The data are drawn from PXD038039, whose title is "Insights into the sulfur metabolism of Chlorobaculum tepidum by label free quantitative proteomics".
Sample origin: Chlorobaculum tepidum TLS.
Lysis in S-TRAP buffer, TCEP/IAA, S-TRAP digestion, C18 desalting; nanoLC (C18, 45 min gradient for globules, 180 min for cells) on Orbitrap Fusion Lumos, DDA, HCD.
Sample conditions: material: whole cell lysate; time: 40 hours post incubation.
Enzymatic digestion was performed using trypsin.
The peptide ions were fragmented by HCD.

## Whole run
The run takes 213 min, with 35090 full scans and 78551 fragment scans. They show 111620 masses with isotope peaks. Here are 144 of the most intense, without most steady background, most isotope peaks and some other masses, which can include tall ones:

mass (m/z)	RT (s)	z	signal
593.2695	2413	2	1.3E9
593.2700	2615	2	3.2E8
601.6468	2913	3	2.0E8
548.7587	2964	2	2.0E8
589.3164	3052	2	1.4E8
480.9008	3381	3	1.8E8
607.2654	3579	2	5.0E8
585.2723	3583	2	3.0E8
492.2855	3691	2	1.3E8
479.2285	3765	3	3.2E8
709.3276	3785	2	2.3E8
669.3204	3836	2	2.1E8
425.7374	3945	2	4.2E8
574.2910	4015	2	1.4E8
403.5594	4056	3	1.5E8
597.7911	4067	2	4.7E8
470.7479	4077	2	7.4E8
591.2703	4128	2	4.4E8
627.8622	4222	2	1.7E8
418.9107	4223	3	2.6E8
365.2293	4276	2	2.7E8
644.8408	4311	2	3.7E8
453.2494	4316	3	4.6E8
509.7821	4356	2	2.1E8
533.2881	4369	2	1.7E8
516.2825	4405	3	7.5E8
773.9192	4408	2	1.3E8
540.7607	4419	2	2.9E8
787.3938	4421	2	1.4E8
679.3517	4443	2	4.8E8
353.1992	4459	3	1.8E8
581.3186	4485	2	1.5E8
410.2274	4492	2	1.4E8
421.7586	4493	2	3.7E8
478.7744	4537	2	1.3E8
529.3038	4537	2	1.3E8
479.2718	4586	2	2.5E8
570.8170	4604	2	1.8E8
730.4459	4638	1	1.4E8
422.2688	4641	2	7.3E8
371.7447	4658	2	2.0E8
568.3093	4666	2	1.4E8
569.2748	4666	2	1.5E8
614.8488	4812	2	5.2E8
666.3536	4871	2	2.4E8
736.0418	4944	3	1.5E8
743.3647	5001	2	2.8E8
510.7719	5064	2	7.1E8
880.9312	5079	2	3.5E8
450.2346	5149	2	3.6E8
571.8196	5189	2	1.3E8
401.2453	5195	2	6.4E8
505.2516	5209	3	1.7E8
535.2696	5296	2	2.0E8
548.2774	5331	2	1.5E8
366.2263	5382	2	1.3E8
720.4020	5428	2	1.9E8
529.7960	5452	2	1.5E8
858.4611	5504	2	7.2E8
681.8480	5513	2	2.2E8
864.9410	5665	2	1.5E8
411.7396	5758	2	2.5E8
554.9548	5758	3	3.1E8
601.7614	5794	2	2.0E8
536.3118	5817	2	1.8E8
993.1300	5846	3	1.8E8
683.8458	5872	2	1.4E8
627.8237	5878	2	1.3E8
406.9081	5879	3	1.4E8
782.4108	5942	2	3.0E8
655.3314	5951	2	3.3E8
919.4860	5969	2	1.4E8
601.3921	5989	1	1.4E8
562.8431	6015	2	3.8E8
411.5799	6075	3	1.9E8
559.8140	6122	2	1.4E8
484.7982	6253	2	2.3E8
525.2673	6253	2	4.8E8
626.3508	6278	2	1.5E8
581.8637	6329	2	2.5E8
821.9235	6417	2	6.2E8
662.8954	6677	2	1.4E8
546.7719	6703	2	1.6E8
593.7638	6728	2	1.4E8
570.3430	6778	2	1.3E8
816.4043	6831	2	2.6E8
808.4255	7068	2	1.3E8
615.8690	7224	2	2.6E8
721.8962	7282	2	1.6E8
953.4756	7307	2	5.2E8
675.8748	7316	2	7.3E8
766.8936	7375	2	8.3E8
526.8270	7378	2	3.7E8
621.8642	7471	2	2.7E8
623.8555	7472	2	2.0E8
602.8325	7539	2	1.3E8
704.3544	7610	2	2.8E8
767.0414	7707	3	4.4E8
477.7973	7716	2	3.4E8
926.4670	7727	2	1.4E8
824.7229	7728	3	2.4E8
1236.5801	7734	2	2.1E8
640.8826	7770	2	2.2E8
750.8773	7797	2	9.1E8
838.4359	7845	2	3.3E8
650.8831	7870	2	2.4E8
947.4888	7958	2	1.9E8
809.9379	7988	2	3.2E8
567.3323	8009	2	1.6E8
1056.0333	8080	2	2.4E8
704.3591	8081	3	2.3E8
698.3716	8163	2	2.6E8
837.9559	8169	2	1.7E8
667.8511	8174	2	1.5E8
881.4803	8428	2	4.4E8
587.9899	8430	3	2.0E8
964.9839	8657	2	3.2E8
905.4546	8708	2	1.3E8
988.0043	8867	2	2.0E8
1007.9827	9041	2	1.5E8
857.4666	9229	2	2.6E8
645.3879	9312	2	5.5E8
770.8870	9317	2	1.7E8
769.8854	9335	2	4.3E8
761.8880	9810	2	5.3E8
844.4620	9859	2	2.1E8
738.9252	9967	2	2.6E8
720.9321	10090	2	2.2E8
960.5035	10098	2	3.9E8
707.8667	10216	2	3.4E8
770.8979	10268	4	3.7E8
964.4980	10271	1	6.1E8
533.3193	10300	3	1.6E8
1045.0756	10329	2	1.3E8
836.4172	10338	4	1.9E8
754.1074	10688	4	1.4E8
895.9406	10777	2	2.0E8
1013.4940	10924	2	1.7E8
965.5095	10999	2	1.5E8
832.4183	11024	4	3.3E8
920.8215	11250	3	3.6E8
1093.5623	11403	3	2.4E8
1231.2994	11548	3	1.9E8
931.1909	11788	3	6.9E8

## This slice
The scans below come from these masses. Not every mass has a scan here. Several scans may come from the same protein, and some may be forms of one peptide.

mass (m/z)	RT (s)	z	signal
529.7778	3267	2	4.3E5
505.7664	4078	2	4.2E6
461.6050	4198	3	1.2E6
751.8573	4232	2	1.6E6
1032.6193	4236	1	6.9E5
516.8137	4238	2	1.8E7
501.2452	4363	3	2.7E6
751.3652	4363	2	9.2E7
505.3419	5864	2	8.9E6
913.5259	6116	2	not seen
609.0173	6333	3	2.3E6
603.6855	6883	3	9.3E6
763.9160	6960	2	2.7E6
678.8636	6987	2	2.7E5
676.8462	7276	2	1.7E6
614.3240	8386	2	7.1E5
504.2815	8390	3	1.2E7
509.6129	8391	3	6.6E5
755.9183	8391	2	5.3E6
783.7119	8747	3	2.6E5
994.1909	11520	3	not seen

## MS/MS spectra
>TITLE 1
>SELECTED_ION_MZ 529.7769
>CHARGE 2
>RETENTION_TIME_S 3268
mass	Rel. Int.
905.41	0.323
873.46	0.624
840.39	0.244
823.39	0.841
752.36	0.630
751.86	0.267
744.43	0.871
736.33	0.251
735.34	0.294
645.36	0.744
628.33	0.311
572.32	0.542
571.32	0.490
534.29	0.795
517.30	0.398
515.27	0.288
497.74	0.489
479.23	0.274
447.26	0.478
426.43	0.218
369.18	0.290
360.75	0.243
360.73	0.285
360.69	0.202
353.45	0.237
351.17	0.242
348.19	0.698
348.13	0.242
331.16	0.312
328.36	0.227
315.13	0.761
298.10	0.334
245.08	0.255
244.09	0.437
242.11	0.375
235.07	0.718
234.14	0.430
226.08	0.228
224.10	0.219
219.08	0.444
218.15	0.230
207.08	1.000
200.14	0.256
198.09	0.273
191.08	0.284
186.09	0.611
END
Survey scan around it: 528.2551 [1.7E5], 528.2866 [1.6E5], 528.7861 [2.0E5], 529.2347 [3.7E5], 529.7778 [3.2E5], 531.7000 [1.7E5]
Candidates, best first: {"ANEVQDAIAK": 0.99}
Ions assigned: 186.09 (b2), 200.14 (y2-H2O), 218.15 (y2), 298.10 (b3-NH3), 315.13 (b3), 517.30 (y5), 628.33 (y6-NH3), 645.36 (y6), 744.43 (y7), 823.39 (b8-H2O), 873.46 (y8)

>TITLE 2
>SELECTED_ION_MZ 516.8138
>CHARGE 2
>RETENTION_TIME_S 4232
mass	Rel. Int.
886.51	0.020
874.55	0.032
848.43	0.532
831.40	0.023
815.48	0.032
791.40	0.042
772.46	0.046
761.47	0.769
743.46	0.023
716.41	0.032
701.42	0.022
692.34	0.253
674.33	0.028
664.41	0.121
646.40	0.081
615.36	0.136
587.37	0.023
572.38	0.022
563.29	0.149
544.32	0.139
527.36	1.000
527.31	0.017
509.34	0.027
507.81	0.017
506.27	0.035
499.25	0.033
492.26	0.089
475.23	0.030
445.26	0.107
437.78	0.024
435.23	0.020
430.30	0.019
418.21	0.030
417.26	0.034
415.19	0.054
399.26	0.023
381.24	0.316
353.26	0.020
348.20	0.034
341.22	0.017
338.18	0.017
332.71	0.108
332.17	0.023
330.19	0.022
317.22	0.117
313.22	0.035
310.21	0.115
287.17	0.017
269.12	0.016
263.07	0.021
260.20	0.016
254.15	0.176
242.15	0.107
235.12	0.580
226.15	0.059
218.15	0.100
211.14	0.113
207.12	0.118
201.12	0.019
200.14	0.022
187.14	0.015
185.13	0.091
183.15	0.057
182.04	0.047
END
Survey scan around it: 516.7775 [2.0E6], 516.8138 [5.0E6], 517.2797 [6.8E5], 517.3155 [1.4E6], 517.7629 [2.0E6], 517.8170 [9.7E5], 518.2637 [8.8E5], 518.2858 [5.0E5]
Candidates, best first: {"GTIPHPIVAK": 0.99}
Ions assigned: 183.15 (IP-CO internal), 200.14 (y2-H2O), 201.12 (y2-NH3), 207.12 (PH-CO internal), 211.14 (IP internal), 218.15 (y2), 235.12 (PH internal), 254.15 (b3-H2O), 310.21 (PIV internal), 317.22 (y3), 332.17 (PHP internal), 332.71 (y6(2+)), 348.20 (IPH internal), 381.24 (y7(2+)), 430.30 (y4), 437.78 (y8(2+)), 445.26 (IPHP internal), 506.27 (b5), 507.81 (parent-H2O(2+)), 527.36 (y5), 544.32 (PHPIV internal), 615.36 (PHPIVA internal), 664.41 (y6), 716.41 (b7), 761.47 (y7), 815.48 (b8), 874.55 (y8), 886.51 (b9)

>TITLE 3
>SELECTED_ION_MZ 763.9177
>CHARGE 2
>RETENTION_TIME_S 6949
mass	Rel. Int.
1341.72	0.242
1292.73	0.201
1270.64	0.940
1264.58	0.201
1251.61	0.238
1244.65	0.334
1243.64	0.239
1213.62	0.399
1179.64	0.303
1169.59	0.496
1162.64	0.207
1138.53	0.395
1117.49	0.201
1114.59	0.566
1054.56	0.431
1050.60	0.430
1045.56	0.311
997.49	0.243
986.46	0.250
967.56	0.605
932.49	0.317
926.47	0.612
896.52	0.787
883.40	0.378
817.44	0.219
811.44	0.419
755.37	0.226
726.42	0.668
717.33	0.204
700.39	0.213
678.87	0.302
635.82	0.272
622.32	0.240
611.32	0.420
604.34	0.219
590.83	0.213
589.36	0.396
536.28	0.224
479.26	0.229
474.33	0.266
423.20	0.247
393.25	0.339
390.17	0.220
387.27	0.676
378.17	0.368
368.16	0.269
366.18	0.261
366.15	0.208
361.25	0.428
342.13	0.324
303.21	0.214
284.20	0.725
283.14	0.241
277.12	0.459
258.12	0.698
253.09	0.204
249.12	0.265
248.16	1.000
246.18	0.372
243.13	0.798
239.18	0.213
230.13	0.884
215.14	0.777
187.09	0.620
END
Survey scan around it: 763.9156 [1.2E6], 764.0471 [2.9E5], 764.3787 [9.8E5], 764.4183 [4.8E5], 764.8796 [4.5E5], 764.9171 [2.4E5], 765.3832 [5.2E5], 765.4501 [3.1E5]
Candidates, best first: {"AVLEM[Oxidation]AGIHDILTK": 0.99}
Ions assigned: 248.16 (y2), 284.20 (b3), 361.25 (y3), 366.18 (IHD internal), 423.20 (GIHD internal), 474.33 (y4), 479.26 (IHDI internal), 589.36 (y5), 622.32 (y11(2+)), 678.87 (y12(2+)), 726.42 (y6), 896.52 (y8), 967.56 (y9), 1050.60 (y10-CH4SO), 1114.59 (y10), 1179.64 (y11-CH4SO), 1243.64 (y11), 1244.65 (y11 13C), 1292.73 (y12-CH4SO)

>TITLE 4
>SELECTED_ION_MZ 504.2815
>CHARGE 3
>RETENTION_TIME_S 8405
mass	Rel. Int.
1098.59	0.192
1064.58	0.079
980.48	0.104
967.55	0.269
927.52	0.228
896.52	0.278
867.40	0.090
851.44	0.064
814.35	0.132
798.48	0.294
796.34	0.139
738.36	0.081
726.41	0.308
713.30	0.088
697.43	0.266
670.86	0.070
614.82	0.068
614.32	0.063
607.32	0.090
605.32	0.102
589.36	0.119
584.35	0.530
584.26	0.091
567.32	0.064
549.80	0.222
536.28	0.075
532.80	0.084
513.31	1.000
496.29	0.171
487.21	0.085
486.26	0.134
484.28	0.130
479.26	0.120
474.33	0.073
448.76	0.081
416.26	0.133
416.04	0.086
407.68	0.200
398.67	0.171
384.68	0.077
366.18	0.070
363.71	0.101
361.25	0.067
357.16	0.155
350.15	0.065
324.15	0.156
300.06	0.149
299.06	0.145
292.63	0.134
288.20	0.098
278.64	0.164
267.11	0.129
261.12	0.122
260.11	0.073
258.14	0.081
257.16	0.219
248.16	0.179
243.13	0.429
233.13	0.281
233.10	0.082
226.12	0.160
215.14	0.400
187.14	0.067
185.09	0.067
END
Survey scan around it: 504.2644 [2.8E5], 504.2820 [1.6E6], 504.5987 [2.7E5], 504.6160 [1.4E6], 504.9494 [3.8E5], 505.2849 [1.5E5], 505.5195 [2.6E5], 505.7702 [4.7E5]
Compared with scan 3, this peptide measures about 16.00 Da lighter. Recurring here: scan 3's y2, y3, y4, y5, y6, y8 and y9. Shifted by that mass, divided by the ion's charge: scan 3's y10 to 1098.59, y11(2+) to 614.32, y12(2+) to 670.86.
Candidates, best first: {"AVLEMAGIHDILTK": 0.99}
Ions assigned: 248.16 (y2), 260.11 (MAG internal), 361.25 (y3), 363.71 (y6(2+)), 366.18 (IHD internal), 448.76 (y8(2+)), 474.33 (y4), 479.26 (IHDI internal), 484.28 (y9(2+)), 549.80 (y10(2+)), 589.36 (y5), 605.32 (y11-H2O(2+)), 614.32 (y11(2+)), 614.82 (y11(2+) 13C), 670.86 (y12(2+)), 726.41 (y6), 896.52 (y8), 967.55 (y9), 1098.59 (y10)

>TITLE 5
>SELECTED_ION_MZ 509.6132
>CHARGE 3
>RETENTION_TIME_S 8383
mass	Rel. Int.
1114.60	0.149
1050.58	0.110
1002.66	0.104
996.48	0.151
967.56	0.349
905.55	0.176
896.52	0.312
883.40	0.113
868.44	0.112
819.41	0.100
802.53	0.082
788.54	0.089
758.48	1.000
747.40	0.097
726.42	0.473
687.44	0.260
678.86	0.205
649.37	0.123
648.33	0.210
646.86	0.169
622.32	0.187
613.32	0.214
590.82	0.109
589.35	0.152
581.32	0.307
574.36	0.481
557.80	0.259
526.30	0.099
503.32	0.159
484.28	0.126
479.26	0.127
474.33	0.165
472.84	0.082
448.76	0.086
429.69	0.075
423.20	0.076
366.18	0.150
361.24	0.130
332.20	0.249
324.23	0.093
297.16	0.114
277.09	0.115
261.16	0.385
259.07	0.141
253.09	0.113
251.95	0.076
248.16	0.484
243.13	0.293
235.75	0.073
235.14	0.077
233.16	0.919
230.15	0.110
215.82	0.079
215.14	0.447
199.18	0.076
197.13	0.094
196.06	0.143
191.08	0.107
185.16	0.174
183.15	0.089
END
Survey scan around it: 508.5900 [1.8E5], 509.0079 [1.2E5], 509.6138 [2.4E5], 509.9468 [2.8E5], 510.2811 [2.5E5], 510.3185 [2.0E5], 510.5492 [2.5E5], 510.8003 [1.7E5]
The same neutral mass as scan 3, in a different charge state, but 24 min later. The peaks in common include scan 3's y4, y5, y6, y8, y9, y10, y11(2+) and y12(2+).
Candidates, best first: {"AVLEM[Oxidation]AGIHDILTK": 0.99}
Ions assigned: 230.15 (y2-H2O), 248.16 (y2), 361.24 (y3), 366.18 (IHD internal), 423.20 (GIHD internal), 448.76 (y8(2+)), 474.33 (y4), 479.26 (IHDI internal), 484.28 (y9(2+)), 557.80 (y10(2+)), 589.35 (y5), 613.32 (y11-H2O(2+)), 622.32 (y11(2+)), 646.86 (y12-CH4SO(2+)), 678.86 (y12(2+)), 726.42 (y6), 896.52 (y8), 967.56 (y9), 1114.60 (y10)

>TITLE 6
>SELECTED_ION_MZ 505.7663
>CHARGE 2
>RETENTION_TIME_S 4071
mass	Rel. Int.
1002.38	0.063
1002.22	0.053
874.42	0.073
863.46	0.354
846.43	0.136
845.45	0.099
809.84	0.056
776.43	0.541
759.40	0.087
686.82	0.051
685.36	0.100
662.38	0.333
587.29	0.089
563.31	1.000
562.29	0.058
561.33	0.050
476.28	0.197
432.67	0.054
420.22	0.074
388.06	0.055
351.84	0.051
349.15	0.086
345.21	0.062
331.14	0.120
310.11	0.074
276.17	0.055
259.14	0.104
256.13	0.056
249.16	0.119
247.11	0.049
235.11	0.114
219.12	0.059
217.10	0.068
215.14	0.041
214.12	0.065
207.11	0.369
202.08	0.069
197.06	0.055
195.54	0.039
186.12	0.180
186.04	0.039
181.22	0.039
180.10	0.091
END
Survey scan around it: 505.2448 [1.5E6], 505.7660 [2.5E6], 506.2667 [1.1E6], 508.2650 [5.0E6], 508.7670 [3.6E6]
Candidates, best first: {"FSNVSSLTR": 0.99}
Ions assigned: 186.12 (NV-CO internal), 202.08 (SN internal), 207.11 (a2), 214.12 (NV internal), 215.14 (LT internal), 217.10 (b2-H2O), 235.11 (b2), 259.14 (y2-NH3), 276.17 (y2), 331.14 (b3-H2O), 349.15 (b3), 476.28 (y4), 563.31 (y5), 662.38 (y6), 759.40 (y7-NH3), 776.43 (y7), 845.45 (y8-H2O), 846.43 (y8-NH3), 863.46 (y8)

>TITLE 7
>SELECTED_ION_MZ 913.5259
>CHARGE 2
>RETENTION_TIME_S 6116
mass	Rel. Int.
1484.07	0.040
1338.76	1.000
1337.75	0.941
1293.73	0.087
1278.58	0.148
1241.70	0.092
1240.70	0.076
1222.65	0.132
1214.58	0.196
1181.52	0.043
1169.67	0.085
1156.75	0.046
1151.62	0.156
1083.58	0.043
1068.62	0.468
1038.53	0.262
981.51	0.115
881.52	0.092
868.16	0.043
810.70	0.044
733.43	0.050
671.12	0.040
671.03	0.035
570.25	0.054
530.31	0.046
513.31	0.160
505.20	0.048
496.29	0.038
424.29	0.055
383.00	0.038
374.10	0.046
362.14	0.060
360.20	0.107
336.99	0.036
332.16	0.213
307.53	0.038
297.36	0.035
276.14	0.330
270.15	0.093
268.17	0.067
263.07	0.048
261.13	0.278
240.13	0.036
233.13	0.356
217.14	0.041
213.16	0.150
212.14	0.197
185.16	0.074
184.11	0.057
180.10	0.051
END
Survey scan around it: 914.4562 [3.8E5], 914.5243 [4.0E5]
Candidates, best first: {"VLM[Oxidation]KPATPGTGLIAGGAVR as its M+1 isotope": 0.90}
Ions assigned: 185.16 (a2), 213.16 (b2), 270.15 (PAT internal), 360.20 (b3), 424.29 (b4-CH4SO), 530.31 (y6), 733.43 (y16(2+)), 1068.62 (y12), 1169.67 (y13), 1240.70 (y14), 1241.70 (y14 13C), 1337.75 (y15), 1338.76 (y15 13C)

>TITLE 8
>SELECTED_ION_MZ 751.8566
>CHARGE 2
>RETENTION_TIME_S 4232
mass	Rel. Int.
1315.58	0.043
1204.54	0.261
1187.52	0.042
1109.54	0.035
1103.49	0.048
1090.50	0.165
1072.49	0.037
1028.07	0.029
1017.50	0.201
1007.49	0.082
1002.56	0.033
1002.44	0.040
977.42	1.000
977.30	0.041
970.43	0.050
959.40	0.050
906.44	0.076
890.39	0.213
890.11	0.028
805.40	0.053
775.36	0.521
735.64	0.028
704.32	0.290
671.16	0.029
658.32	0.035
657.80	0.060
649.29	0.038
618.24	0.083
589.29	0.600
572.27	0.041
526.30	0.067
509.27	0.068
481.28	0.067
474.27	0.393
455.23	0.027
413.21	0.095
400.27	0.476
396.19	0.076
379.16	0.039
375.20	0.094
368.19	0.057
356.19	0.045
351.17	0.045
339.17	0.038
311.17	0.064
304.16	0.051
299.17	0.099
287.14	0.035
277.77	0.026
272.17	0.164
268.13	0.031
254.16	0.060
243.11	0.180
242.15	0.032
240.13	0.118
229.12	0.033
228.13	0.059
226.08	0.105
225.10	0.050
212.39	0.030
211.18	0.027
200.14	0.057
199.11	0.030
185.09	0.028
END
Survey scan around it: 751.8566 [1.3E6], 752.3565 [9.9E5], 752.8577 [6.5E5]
Candidates, best first: {"GLQNISDAN[Deamidated]DVAER": 0.99}
Ions assigned: 200.14 (NI-CO internal), 228.13 (NI internal), 242.15 (LQ internal), 243.11 (QN internal), 287.14 (y2-NH3), 299.17 (b3), 304.16 (y2), 356.19 (LQN internal), 375.20 (y3), 396.19 (b4-NH3), 413.21 (b4), 474.27 (y4), 509.27 (b5-NH3), 526.30 (b5), 572.27 (y5-NH3), 589.29 (y5), 657.80 (y12-H2O(2+)), 704.32 (y6), 775.36 (y7), 890.39 (y8), 959.40 (y9-H2O), 977.42 (y9), 1072.49 (y10-H2O), 1090.50 (y10), 1187.52 (y11-NH3), 1204.54 (y11), 1315.58 (y12-NH3)

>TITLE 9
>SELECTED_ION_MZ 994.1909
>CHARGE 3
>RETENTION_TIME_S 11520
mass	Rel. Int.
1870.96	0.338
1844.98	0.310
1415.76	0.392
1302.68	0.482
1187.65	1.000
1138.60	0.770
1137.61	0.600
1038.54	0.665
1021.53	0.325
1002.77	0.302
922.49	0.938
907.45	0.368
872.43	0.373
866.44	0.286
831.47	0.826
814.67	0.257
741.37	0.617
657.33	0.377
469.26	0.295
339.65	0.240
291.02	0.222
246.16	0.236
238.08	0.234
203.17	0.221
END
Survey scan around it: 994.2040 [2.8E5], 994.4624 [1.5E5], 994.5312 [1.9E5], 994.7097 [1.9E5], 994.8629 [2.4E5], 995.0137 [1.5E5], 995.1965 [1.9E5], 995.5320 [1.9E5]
Candidates, best first: {"AIHFGGGTPSLVPPSFIDGWLSQISGIAR": 0.90}
Ions assigned: 246.16 (y2), 469.26 (b4), 657.33 (PPSFID internal), 741.37 (b8), 831.47 (y8), 907.45 (b10-H2O), 922.49 (y17(2+)), 1038.54 (b11), 1137.61 (b12), 1138.60 (b12 13C), 1187.65 (y11), 1302.68 (y12), 1415.76 (y13)

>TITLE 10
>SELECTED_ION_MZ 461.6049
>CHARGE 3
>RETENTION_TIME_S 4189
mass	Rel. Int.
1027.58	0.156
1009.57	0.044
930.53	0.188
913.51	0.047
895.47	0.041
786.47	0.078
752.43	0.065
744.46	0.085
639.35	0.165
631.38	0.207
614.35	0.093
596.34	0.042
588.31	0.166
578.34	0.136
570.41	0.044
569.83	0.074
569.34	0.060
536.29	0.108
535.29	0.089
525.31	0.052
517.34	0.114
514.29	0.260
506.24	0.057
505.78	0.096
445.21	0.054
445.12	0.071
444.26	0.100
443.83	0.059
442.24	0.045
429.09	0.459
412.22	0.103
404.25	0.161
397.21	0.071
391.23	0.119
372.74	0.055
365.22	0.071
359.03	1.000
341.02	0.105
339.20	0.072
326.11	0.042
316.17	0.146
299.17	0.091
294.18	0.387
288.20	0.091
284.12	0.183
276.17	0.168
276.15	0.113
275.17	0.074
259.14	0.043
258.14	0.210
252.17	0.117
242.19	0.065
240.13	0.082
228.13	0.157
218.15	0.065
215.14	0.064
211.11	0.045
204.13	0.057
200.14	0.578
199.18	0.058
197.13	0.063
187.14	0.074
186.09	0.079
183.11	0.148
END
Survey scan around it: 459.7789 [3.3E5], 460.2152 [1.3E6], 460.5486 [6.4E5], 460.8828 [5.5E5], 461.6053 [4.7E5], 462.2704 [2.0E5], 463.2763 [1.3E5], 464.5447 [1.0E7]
Candidates, best first: {"NIKPGELNLKEK": 0.99}
Ions assigned: 200.14 (a2), 211.11 (b2-NH3), 228.13 (b2), 258.14 (y2-H2O), 276.15 (y2), 284.12 (PGE internal), 339.20 (b3-NH3), 372.74 (y6(2+)), 397.21 (PGEL internal), 404.25 (y3), 412.22 (KPGE internal), 505.78 (y9-NH3(2+)), 514.29 (y9(2+)), 517.34 (y4), 569.34 (y10-H2O(2+)), 578.34 (y10(2+)), 614.35 (y5-NH3), 631.38 (y5), 639.35 (b6), 744.46 (y6), 752.43 (b7), 930.53 (y8), 1009.57 (y9-H2O), 1027.58 (y9)

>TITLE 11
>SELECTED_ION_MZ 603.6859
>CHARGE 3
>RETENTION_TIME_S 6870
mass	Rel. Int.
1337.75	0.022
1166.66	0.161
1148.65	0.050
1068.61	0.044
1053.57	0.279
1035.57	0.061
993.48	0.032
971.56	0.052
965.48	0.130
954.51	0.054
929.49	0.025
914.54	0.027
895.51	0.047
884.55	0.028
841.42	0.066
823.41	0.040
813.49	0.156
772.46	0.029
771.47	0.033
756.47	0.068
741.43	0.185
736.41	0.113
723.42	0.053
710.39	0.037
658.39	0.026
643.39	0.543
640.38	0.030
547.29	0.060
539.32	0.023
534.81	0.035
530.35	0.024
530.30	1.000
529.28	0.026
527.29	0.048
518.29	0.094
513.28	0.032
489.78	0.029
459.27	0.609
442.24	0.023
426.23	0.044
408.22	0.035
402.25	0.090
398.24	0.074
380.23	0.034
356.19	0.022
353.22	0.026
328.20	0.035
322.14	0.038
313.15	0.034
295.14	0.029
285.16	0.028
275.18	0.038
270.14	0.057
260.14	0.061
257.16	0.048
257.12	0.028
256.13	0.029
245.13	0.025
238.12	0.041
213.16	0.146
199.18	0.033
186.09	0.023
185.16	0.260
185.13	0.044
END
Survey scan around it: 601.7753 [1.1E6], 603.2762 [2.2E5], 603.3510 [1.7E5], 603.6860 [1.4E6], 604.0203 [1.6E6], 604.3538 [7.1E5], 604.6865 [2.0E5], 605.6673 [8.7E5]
Candidates, best first: {"VLMKPATPGTGLIAGGAVR": 0.99}
Ions assigned: 185.13 (IA internal), 185.16 (a2), 186.09 (AGG internal), 213.16 (b2), 238.12 (TPG-H2O internal), 256.13 (TPG internal), 257.12 (AGGA internal), 257.16 (y2-NH3), 260.14 (MK internal), 270.14 (PAT internal), 285.16 (GGAV internal), 313.15 (PGTG internal), 328.20 (y3-NH3), 398.24 (KPAT internal), 402.25 (y4), 426.23 (PGTGL internal), 442.24 (y5-NH3), 459.27 (y5), 489.78 (b10-H2O(2+)), 513.28 (y6-NH3), 518.29 (b11-H2O(2+)), 527.29 (b11(2+)), 530.30 (y6), 534.81 (y12(2+)), 539.32 (PGTGLI internal), 640.38 (b6), 643.39 (y7), 723.42 (b7-H2O), 741.43 (b7), 756.47 (y8), 813.49 (y9), 895.51 (b9), 914.54 (y10), 971.56 (y11), 1035.57 (b11-H2O), 1053.57 (b11), 1068.61 (y12), 1148.65 (b12-H2O), 1166.66 (b12), 1337.75 (y15)

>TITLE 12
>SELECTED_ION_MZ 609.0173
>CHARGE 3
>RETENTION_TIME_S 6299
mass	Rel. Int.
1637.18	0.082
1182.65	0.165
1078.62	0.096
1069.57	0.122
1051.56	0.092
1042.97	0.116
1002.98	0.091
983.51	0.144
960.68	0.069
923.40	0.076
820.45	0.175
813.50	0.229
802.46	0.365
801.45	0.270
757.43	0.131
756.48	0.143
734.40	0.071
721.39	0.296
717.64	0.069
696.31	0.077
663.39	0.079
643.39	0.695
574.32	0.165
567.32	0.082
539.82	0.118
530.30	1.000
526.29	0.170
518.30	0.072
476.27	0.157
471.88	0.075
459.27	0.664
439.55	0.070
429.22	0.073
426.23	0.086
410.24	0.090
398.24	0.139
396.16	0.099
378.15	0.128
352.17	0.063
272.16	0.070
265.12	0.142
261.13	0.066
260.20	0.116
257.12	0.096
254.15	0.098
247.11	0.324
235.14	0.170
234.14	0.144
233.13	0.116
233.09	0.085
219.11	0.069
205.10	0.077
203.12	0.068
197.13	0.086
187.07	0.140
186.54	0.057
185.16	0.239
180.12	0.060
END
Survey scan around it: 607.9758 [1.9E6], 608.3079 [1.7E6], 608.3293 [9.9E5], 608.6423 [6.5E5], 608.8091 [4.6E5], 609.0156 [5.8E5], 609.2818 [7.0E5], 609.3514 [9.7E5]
Against scan 11, the neutral mass is about 15.99 Da heavier. Recurring here: that scan's y5, y6, y7, y8 and y9. Moved by the same mass: that scan's b7 to 757.43, b11 to 1069.57, b12 to 1182.65.
Candidates, best first: {"VLM[Oxidation]KPATPGTGLIAGGAVR": 0.90}
Ions assigned: 185.16 (a2), 233.13 (LM[Oxidation]-CO internal), 254.15 (TGL-H2O internal), 257.12 (AGGA internal), 261.13 (LM[Oxidation] internal), 272.16 (TGL internal), 398.24 (KPAT internal), 426.23 (PGTGL internal), 459.27 (y5), 526.29 (b11-H2O(2+)), 530.30 (y6), 643.39 (y7), 756.48 (y8), 757.43 (b7), 813.50 (y9), 1051.56 (b11-H2O), 1069.57 (b11), 1182.65 (b12)

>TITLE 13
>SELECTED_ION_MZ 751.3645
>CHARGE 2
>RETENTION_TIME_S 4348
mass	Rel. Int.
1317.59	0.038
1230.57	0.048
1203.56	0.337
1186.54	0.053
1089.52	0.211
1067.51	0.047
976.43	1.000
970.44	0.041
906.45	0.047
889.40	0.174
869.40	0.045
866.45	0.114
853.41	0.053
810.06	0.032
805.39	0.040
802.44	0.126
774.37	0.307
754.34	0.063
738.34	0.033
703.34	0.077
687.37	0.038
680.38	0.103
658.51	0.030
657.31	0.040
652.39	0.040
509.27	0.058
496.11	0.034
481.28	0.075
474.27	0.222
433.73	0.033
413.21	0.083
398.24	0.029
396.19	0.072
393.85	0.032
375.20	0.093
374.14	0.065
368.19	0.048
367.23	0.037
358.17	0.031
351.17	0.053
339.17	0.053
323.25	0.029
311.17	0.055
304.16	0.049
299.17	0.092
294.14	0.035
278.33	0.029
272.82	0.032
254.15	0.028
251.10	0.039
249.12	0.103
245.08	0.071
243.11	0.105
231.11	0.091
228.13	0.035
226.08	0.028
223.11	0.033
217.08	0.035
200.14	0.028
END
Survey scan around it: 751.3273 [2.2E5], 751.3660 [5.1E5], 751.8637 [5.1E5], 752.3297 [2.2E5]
Against scan 8, the neutral mass is about 0.98 Da lighter. Recurring here: scan 8's b3, b4, y2, y3 and y4. Moved by the same mass: scan 8's y6 to 703.34, y7 to 774.37, y8 to 889.40, y9 to 976.43, y10 to 1089.52.
Candidates, best first: {"GLQNISDANDVAER": 0.99}
Ions assigned: 200.14 (NI-CO internal), 228.13 (NI internal), 243.11 (QN internal), 299.17 (b3), 304.16 (y2), 358.17 (y3-NH3), 375.20 (y3), 396.19 (b4-NH3), 413.21 (b4), 474.27 (y4), 509.27 (b5-NH3), 657.31 (y12-H2O(2+)), 703.34 (y6), 774.37 (y7), 889.40 (y8), 976.43 (y9), 1089.52 (y10), 1186.54 (y11-NH3), 1203.56 (y11)

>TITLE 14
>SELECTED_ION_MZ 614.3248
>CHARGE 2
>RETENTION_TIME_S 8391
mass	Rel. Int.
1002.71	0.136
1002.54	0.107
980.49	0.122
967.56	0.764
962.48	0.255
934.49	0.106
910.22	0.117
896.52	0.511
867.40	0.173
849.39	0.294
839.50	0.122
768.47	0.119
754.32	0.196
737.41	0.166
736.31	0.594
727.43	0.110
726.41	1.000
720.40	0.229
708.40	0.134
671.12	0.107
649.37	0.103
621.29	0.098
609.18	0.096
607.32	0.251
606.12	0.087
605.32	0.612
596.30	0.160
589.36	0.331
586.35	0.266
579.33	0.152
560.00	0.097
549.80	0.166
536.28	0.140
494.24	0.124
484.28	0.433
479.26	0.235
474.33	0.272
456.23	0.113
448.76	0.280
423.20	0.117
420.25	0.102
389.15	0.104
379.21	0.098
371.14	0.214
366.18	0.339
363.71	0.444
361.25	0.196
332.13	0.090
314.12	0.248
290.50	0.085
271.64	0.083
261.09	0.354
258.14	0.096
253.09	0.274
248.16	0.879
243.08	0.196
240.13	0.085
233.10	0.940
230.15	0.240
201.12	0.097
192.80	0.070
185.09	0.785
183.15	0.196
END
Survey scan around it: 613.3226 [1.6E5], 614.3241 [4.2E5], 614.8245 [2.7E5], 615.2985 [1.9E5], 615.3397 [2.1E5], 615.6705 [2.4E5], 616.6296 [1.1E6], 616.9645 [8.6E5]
Relative to scan 4, this peptide measures about 283.19 Da lighter. The peaks in common include scan 4's y5, y6, y6(2+), y8, y8(2+), y9, y9(2+) and y10(2+).
Candidates, best first: {"EMAGIHDILTK": 0.99}
Ions assigned: 230.15 (y2-H2O), 233.10 (a2), 243.08 (b2-H2O), 248.16 (y2), 253.09 (HD internal), 261.09 (b2), 314.12 (b3-H2O), 332.13 (b3), 361.25 (y3), 363.71 (y6(2+)), 366.18 (IHD internal), 371.14 (b4-H2O), 379.21 (AGIH internal), 389.15 (b4), 420.25 (y7(2+)), 423.20 (GIHD internal), 448.76 (y8(2+)), 474.33 (y4), 479.26 (IHDI internal), 484.28 (y9(2+)), 549.80 (y10(2+)), 589.36 (y5), 605.32 (parent-H2O(2+)), 621.29 (b6-H2O), 726.41 (y6), 736.31 (b7-H2O), 754.32 (b7), 839.50 (y7), 849.39 (b8-H2O), 867.40 (b8), 896.52 (y8), 962.48 (b9-H2O), 967.56 (y9), 980.49 (b9)

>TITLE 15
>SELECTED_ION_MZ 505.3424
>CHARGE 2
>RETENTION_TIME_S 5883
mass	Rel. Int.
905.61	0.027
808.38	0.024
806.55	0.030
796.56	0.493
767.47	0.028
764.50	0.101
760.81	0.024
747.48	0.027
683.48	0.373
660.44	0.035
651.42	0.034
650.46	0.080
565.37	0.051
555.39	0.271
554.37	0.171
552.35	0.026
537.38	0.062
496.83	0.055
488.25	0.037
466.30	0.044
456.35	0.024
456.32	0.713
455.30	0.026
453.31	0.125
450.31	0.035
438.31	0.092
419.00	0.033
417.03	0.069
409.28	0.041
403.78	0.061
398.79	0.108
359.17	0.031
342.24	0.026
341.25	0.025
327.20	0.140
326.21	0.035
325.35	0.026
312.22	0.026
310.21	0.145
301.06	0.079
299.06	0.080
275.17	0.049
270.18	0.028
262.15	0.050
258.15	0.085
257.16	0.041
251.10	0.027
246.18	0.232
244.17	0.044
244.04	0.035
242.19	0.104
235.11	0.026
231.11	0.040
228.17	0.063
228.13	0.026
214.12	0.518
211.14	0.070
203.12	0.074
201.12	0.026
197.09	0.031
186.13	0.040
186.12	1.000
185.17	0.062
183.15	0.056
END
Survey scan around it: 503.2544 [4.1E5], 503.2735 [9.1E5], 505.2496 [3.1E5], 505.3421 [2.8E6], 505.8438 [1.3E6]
Candidates, best first: {"NVIKVPIVK": 0.99}
Ions assigned: 183.15 (PI-CO internal), 186.12 (a2), 197.09 (b2-NH3), 211.14 (PI internal), 214.12 (b2), 228.17 (y2-H2O), 242.19 (IK internal), 246.18 (y2), 310.21 (VPI internal), 326.21 (b6(2+)), 327.20 (b3), 341.25 (y3-H2O), 342.24 (y6(2+)), 398.79 (y7(2+)), 409.28 (VPIV internal), 438.31 (y4-H2O), 455.30 (b4), 456.32 (y4), 496.83 (parent-NH3(2+)), 554.37 (b5), 555.39 (y5), 651.42 (b6), 683.48 (y6), 747.48 (b7-NH3), 764.50 (b7), 796.56 (y7)

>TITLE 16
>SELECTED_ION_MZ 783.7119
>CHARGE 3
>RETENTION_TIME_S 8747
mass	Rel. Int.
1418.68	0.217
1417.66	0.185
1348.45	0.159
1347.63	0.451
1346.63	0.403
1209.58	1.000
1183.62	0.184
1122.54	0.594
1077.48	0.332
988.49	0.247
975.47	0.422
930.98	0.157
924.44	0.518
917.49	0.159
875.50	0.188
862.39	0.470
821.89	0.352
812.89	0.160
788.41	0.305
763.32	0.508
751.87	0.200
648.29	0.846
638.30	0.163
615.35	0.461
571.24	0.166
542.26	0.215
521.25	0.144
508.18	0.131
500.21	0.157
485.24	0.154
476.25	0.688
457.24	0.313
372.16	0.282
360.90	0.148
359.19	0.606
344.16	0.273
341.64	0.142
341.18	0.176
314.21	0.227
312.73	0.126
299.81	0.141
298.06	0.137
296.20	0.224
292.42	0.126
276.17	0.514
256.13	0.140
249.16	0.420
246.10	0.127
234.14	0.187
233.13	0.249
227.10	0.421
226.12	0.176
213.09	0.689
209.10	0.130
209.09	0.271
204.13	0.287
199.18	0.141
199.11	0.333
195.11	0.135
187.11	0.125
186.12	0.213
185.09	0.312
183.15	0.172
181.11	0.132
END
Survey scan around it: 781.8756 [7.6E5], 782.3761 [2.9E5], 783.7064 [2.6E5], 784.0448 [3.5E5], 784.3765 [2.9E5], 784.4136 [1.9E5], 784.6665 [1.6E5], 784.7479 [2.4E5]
Candidates, best first: {"EPYLGFGPAAHSFLVDGDAETR": 0.99}
Ions assigned: 181.11 (AH-CO internal), 199.11 (a2), 209.09 (b2-H2O), 209.10 (AH internal), 226.12 (GPA internal), 227.10 (b2), 276.17 (y2), 372.16 (b3-H2O), 476.25 (y4), 485.24 (b4-H2O), 542.26 (b5-H2O), 648.29 (y6), 763.32 (y7), 812.89 (y16-H2O(2+)), 821.89 (y16(2+)), 862.39 (y8), 975.47 (y9), 1122.54 (y10), 1209.58 (y11), 1346.63 (y12), 1347.63 (y12 13C), 1417.66 (y13)

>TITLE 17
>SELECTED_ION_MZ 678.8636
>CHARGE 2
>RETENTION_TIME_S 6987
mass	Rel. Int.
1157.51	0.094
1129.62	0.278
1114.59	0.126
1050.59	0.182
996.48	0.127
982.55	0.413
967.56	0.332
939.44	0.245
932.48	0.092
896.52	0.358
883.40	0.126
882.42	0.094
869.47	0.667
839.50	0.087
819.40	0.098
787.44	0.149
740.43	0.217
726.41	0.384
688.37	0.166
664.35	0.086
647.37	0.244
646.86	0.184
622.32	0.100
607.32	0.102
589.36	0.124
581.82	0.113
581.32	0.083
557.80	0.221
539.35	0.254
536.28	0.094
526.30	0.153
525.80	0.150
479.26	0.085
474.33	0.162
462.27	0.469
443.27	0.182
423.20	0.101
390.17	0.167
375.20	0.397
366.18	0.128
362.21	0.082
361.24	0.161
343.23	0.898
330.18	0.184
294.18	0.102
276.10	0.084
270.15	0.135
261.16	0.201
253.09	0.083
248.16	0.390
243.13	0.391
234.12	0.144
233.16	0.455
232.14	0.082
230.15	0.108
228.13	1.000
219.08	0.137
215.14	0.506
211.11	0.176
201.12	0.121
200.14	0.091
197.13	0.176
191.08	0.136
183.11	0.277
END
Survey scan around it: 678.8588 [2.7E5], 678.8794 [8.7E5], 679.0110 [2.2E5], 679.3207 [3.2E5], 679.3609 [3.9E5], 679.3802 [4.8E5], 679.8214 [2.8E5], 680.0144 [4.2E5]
Relative to scan 5, the neutral mass is about 170.11 Da lighter. Shared peaks include that scan's y4, y5, y6, y8, y9, y10, y10(2+) and y11(2+).
Candidates, best first: {"LEM[Oxidation]AGIHDILTK": 0.99}
Ions assigned: 215.14 (a2), 230.15 (y2-H2O), 243.13 (b2), 248.16 (y2), 276.10 (M[Oxidation]AG internal), 343.23 (y3-H2O), 361.24 (y3), 366.18 (IHD internal), 390.17 (b3), 423.20 (GIHD internal), 474.33 (y4), 479.26 (IHDI internal), 525.80 (y10-CH4SO(2+)), 526.30 (y10-CH4SO(2+) 13C), 557.80 (y10(2+)), 589.36 (y5), 622.32 (y11(2+)), 646.86 (parent-CH4SO(2+)), 647.37 (parent-CH4SO(2+) 13C), 726.41 (y6), 819.40 (b8-CH4SO), 839.50 (y7), 883.40 (b8), 896.52 (y8), 932.48 (b9-CH4SO), 967.56 (y9), 996.48 (b9), 1050.59 (y10-CH4SO), 1114.59 (y10)

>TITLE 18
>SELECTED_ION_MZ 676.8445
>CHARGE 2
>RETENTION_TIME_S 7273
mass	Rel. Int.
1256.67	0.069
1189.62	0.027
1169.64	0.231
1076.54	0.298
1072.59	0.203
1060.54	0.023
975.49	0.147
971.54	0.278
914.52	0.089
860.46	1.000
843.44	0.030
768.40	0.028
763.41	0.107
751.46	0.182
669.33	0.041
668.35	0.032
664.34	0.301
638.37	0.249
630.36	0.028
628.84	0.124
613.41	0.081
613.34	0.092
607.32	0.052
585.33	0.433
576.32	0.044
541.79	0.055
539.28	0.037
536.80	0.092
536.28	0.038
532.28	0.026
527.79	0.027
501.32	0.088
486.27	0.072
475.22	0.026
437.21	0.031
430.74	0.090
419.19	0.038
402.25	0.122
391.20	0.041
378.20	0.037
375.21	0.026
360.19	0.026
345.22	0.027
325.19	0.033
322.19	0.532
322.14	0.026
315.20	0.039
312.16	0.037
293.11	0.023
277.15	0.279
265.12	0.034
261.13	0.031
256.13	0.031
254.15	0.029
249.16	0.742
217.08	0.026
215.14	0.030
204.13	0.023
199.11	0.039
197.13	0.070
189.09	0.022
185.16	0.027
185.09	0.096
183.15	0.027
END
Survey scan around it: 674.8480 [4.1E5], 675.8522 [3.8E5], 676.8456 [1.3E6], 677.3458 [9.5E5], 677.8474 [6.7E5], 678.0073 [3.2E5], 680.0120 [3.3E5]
Candidates, best first: {"YLTDPVGAVDFR": 0.99}
Ions assigned: 189.09 (TD-CO internal), 197.13 (PV internal), 215.14 (LT internal), 217.08 (TD internal), 249.16 (a2), 254.15 (PVG internal), 277.15 (b2), 312.16 (DPV internal), 322.19 (y2), 325.19 (PVGA internal), 360.19 (b3-H2O), 378.20 (b3), 430.74 (y8(2+)), 437.21 (y3), 475.22 (b4-H2O), 536.28 (y4), 539.28 (PVGAVD internal), 607.32 (y5), 664.34 (y6), 763.41 (y7), 843.44 (y8-NH3), 860.46 (y8), 975.49 (y9), 1076.54 (y10), 1189.62 (y11)

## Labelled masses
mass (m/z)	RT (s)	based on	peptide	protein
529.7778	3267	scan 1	ANEVQDAIAK	rpsE
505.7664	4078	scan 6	FSNVSSLTR	Heme chaperone HemW (Q8KAY8)
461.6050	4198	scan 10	NIKPGELNLKEK	rpsE
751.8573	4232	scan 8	GLQNISDAN[Deamidated]DVAER	rpsE
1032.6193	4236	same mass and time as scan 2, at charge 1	GTIPHPIVAK	rpsE
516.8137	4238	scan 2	GTIPHPIVAK	rpsE
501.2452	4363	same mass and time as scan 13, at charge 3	GLQNISDANDVAER	rpsE
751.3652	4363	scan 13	GLQNISDANDVAER	rpsE
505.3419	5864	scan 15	NVIKVPIVK	rpsE
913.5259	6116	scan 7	VLM[Oxidation]KPATPGTGLIAGGAVR as its M+1 isotope	rpsE
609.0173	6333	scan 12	VLM[Oxidation]KPATPGTGLIAGGAVR	rpsE
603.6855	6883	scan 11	VLMKPATPGTGLIAGGAVR	rpsE
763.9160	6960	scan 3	AVLEM[Oxidation]AGIHDILTK	rpsE
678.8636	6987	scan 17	LEM[Oxidation]AGIHDILTK	rpsE
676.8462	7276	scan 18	YLTDPVGAVDFR	Heme chaperone HemW (Q8KAY8)
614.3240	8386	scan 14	EMAGIHDILTK	rpsE
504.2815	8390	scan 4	AVLEMAGIHDILTK	rpsE
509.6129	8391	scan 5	AVLEM[Oxidation]AGIHDILTK	rpsE
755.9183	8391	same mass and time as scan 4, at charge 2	AVLEMAGIHDILTK	rpsE
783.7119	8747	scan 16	EPYLGFGPAAHSFLVDGDAETR	Heme chaperone HemW (Q8KAY8)
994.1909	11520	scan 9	AIHFGGGTPSLVPPSFIDGWLSQISGIAR	Heme chaperone HemW (Q8KAY8)

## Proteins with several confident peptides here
- Scans 1, 2, 3, 4, 5, 7, 8, 10, 11, 12, 13, 14, 15 and 17: 9 peptides of Small ribosomal subunit protein uS5 (rpsE, Q8KAI8). These scans cover residues 8-19, 58-67, 75-93, 99-131 and 148-161 of its 172 residues.
- Scans 6, 9, 16 and 18: 4 peptides of Heme chaperone HemW (CT2010, Q8KAY8). These scans cover residues 54-82 and 254-296 of its 375 residues.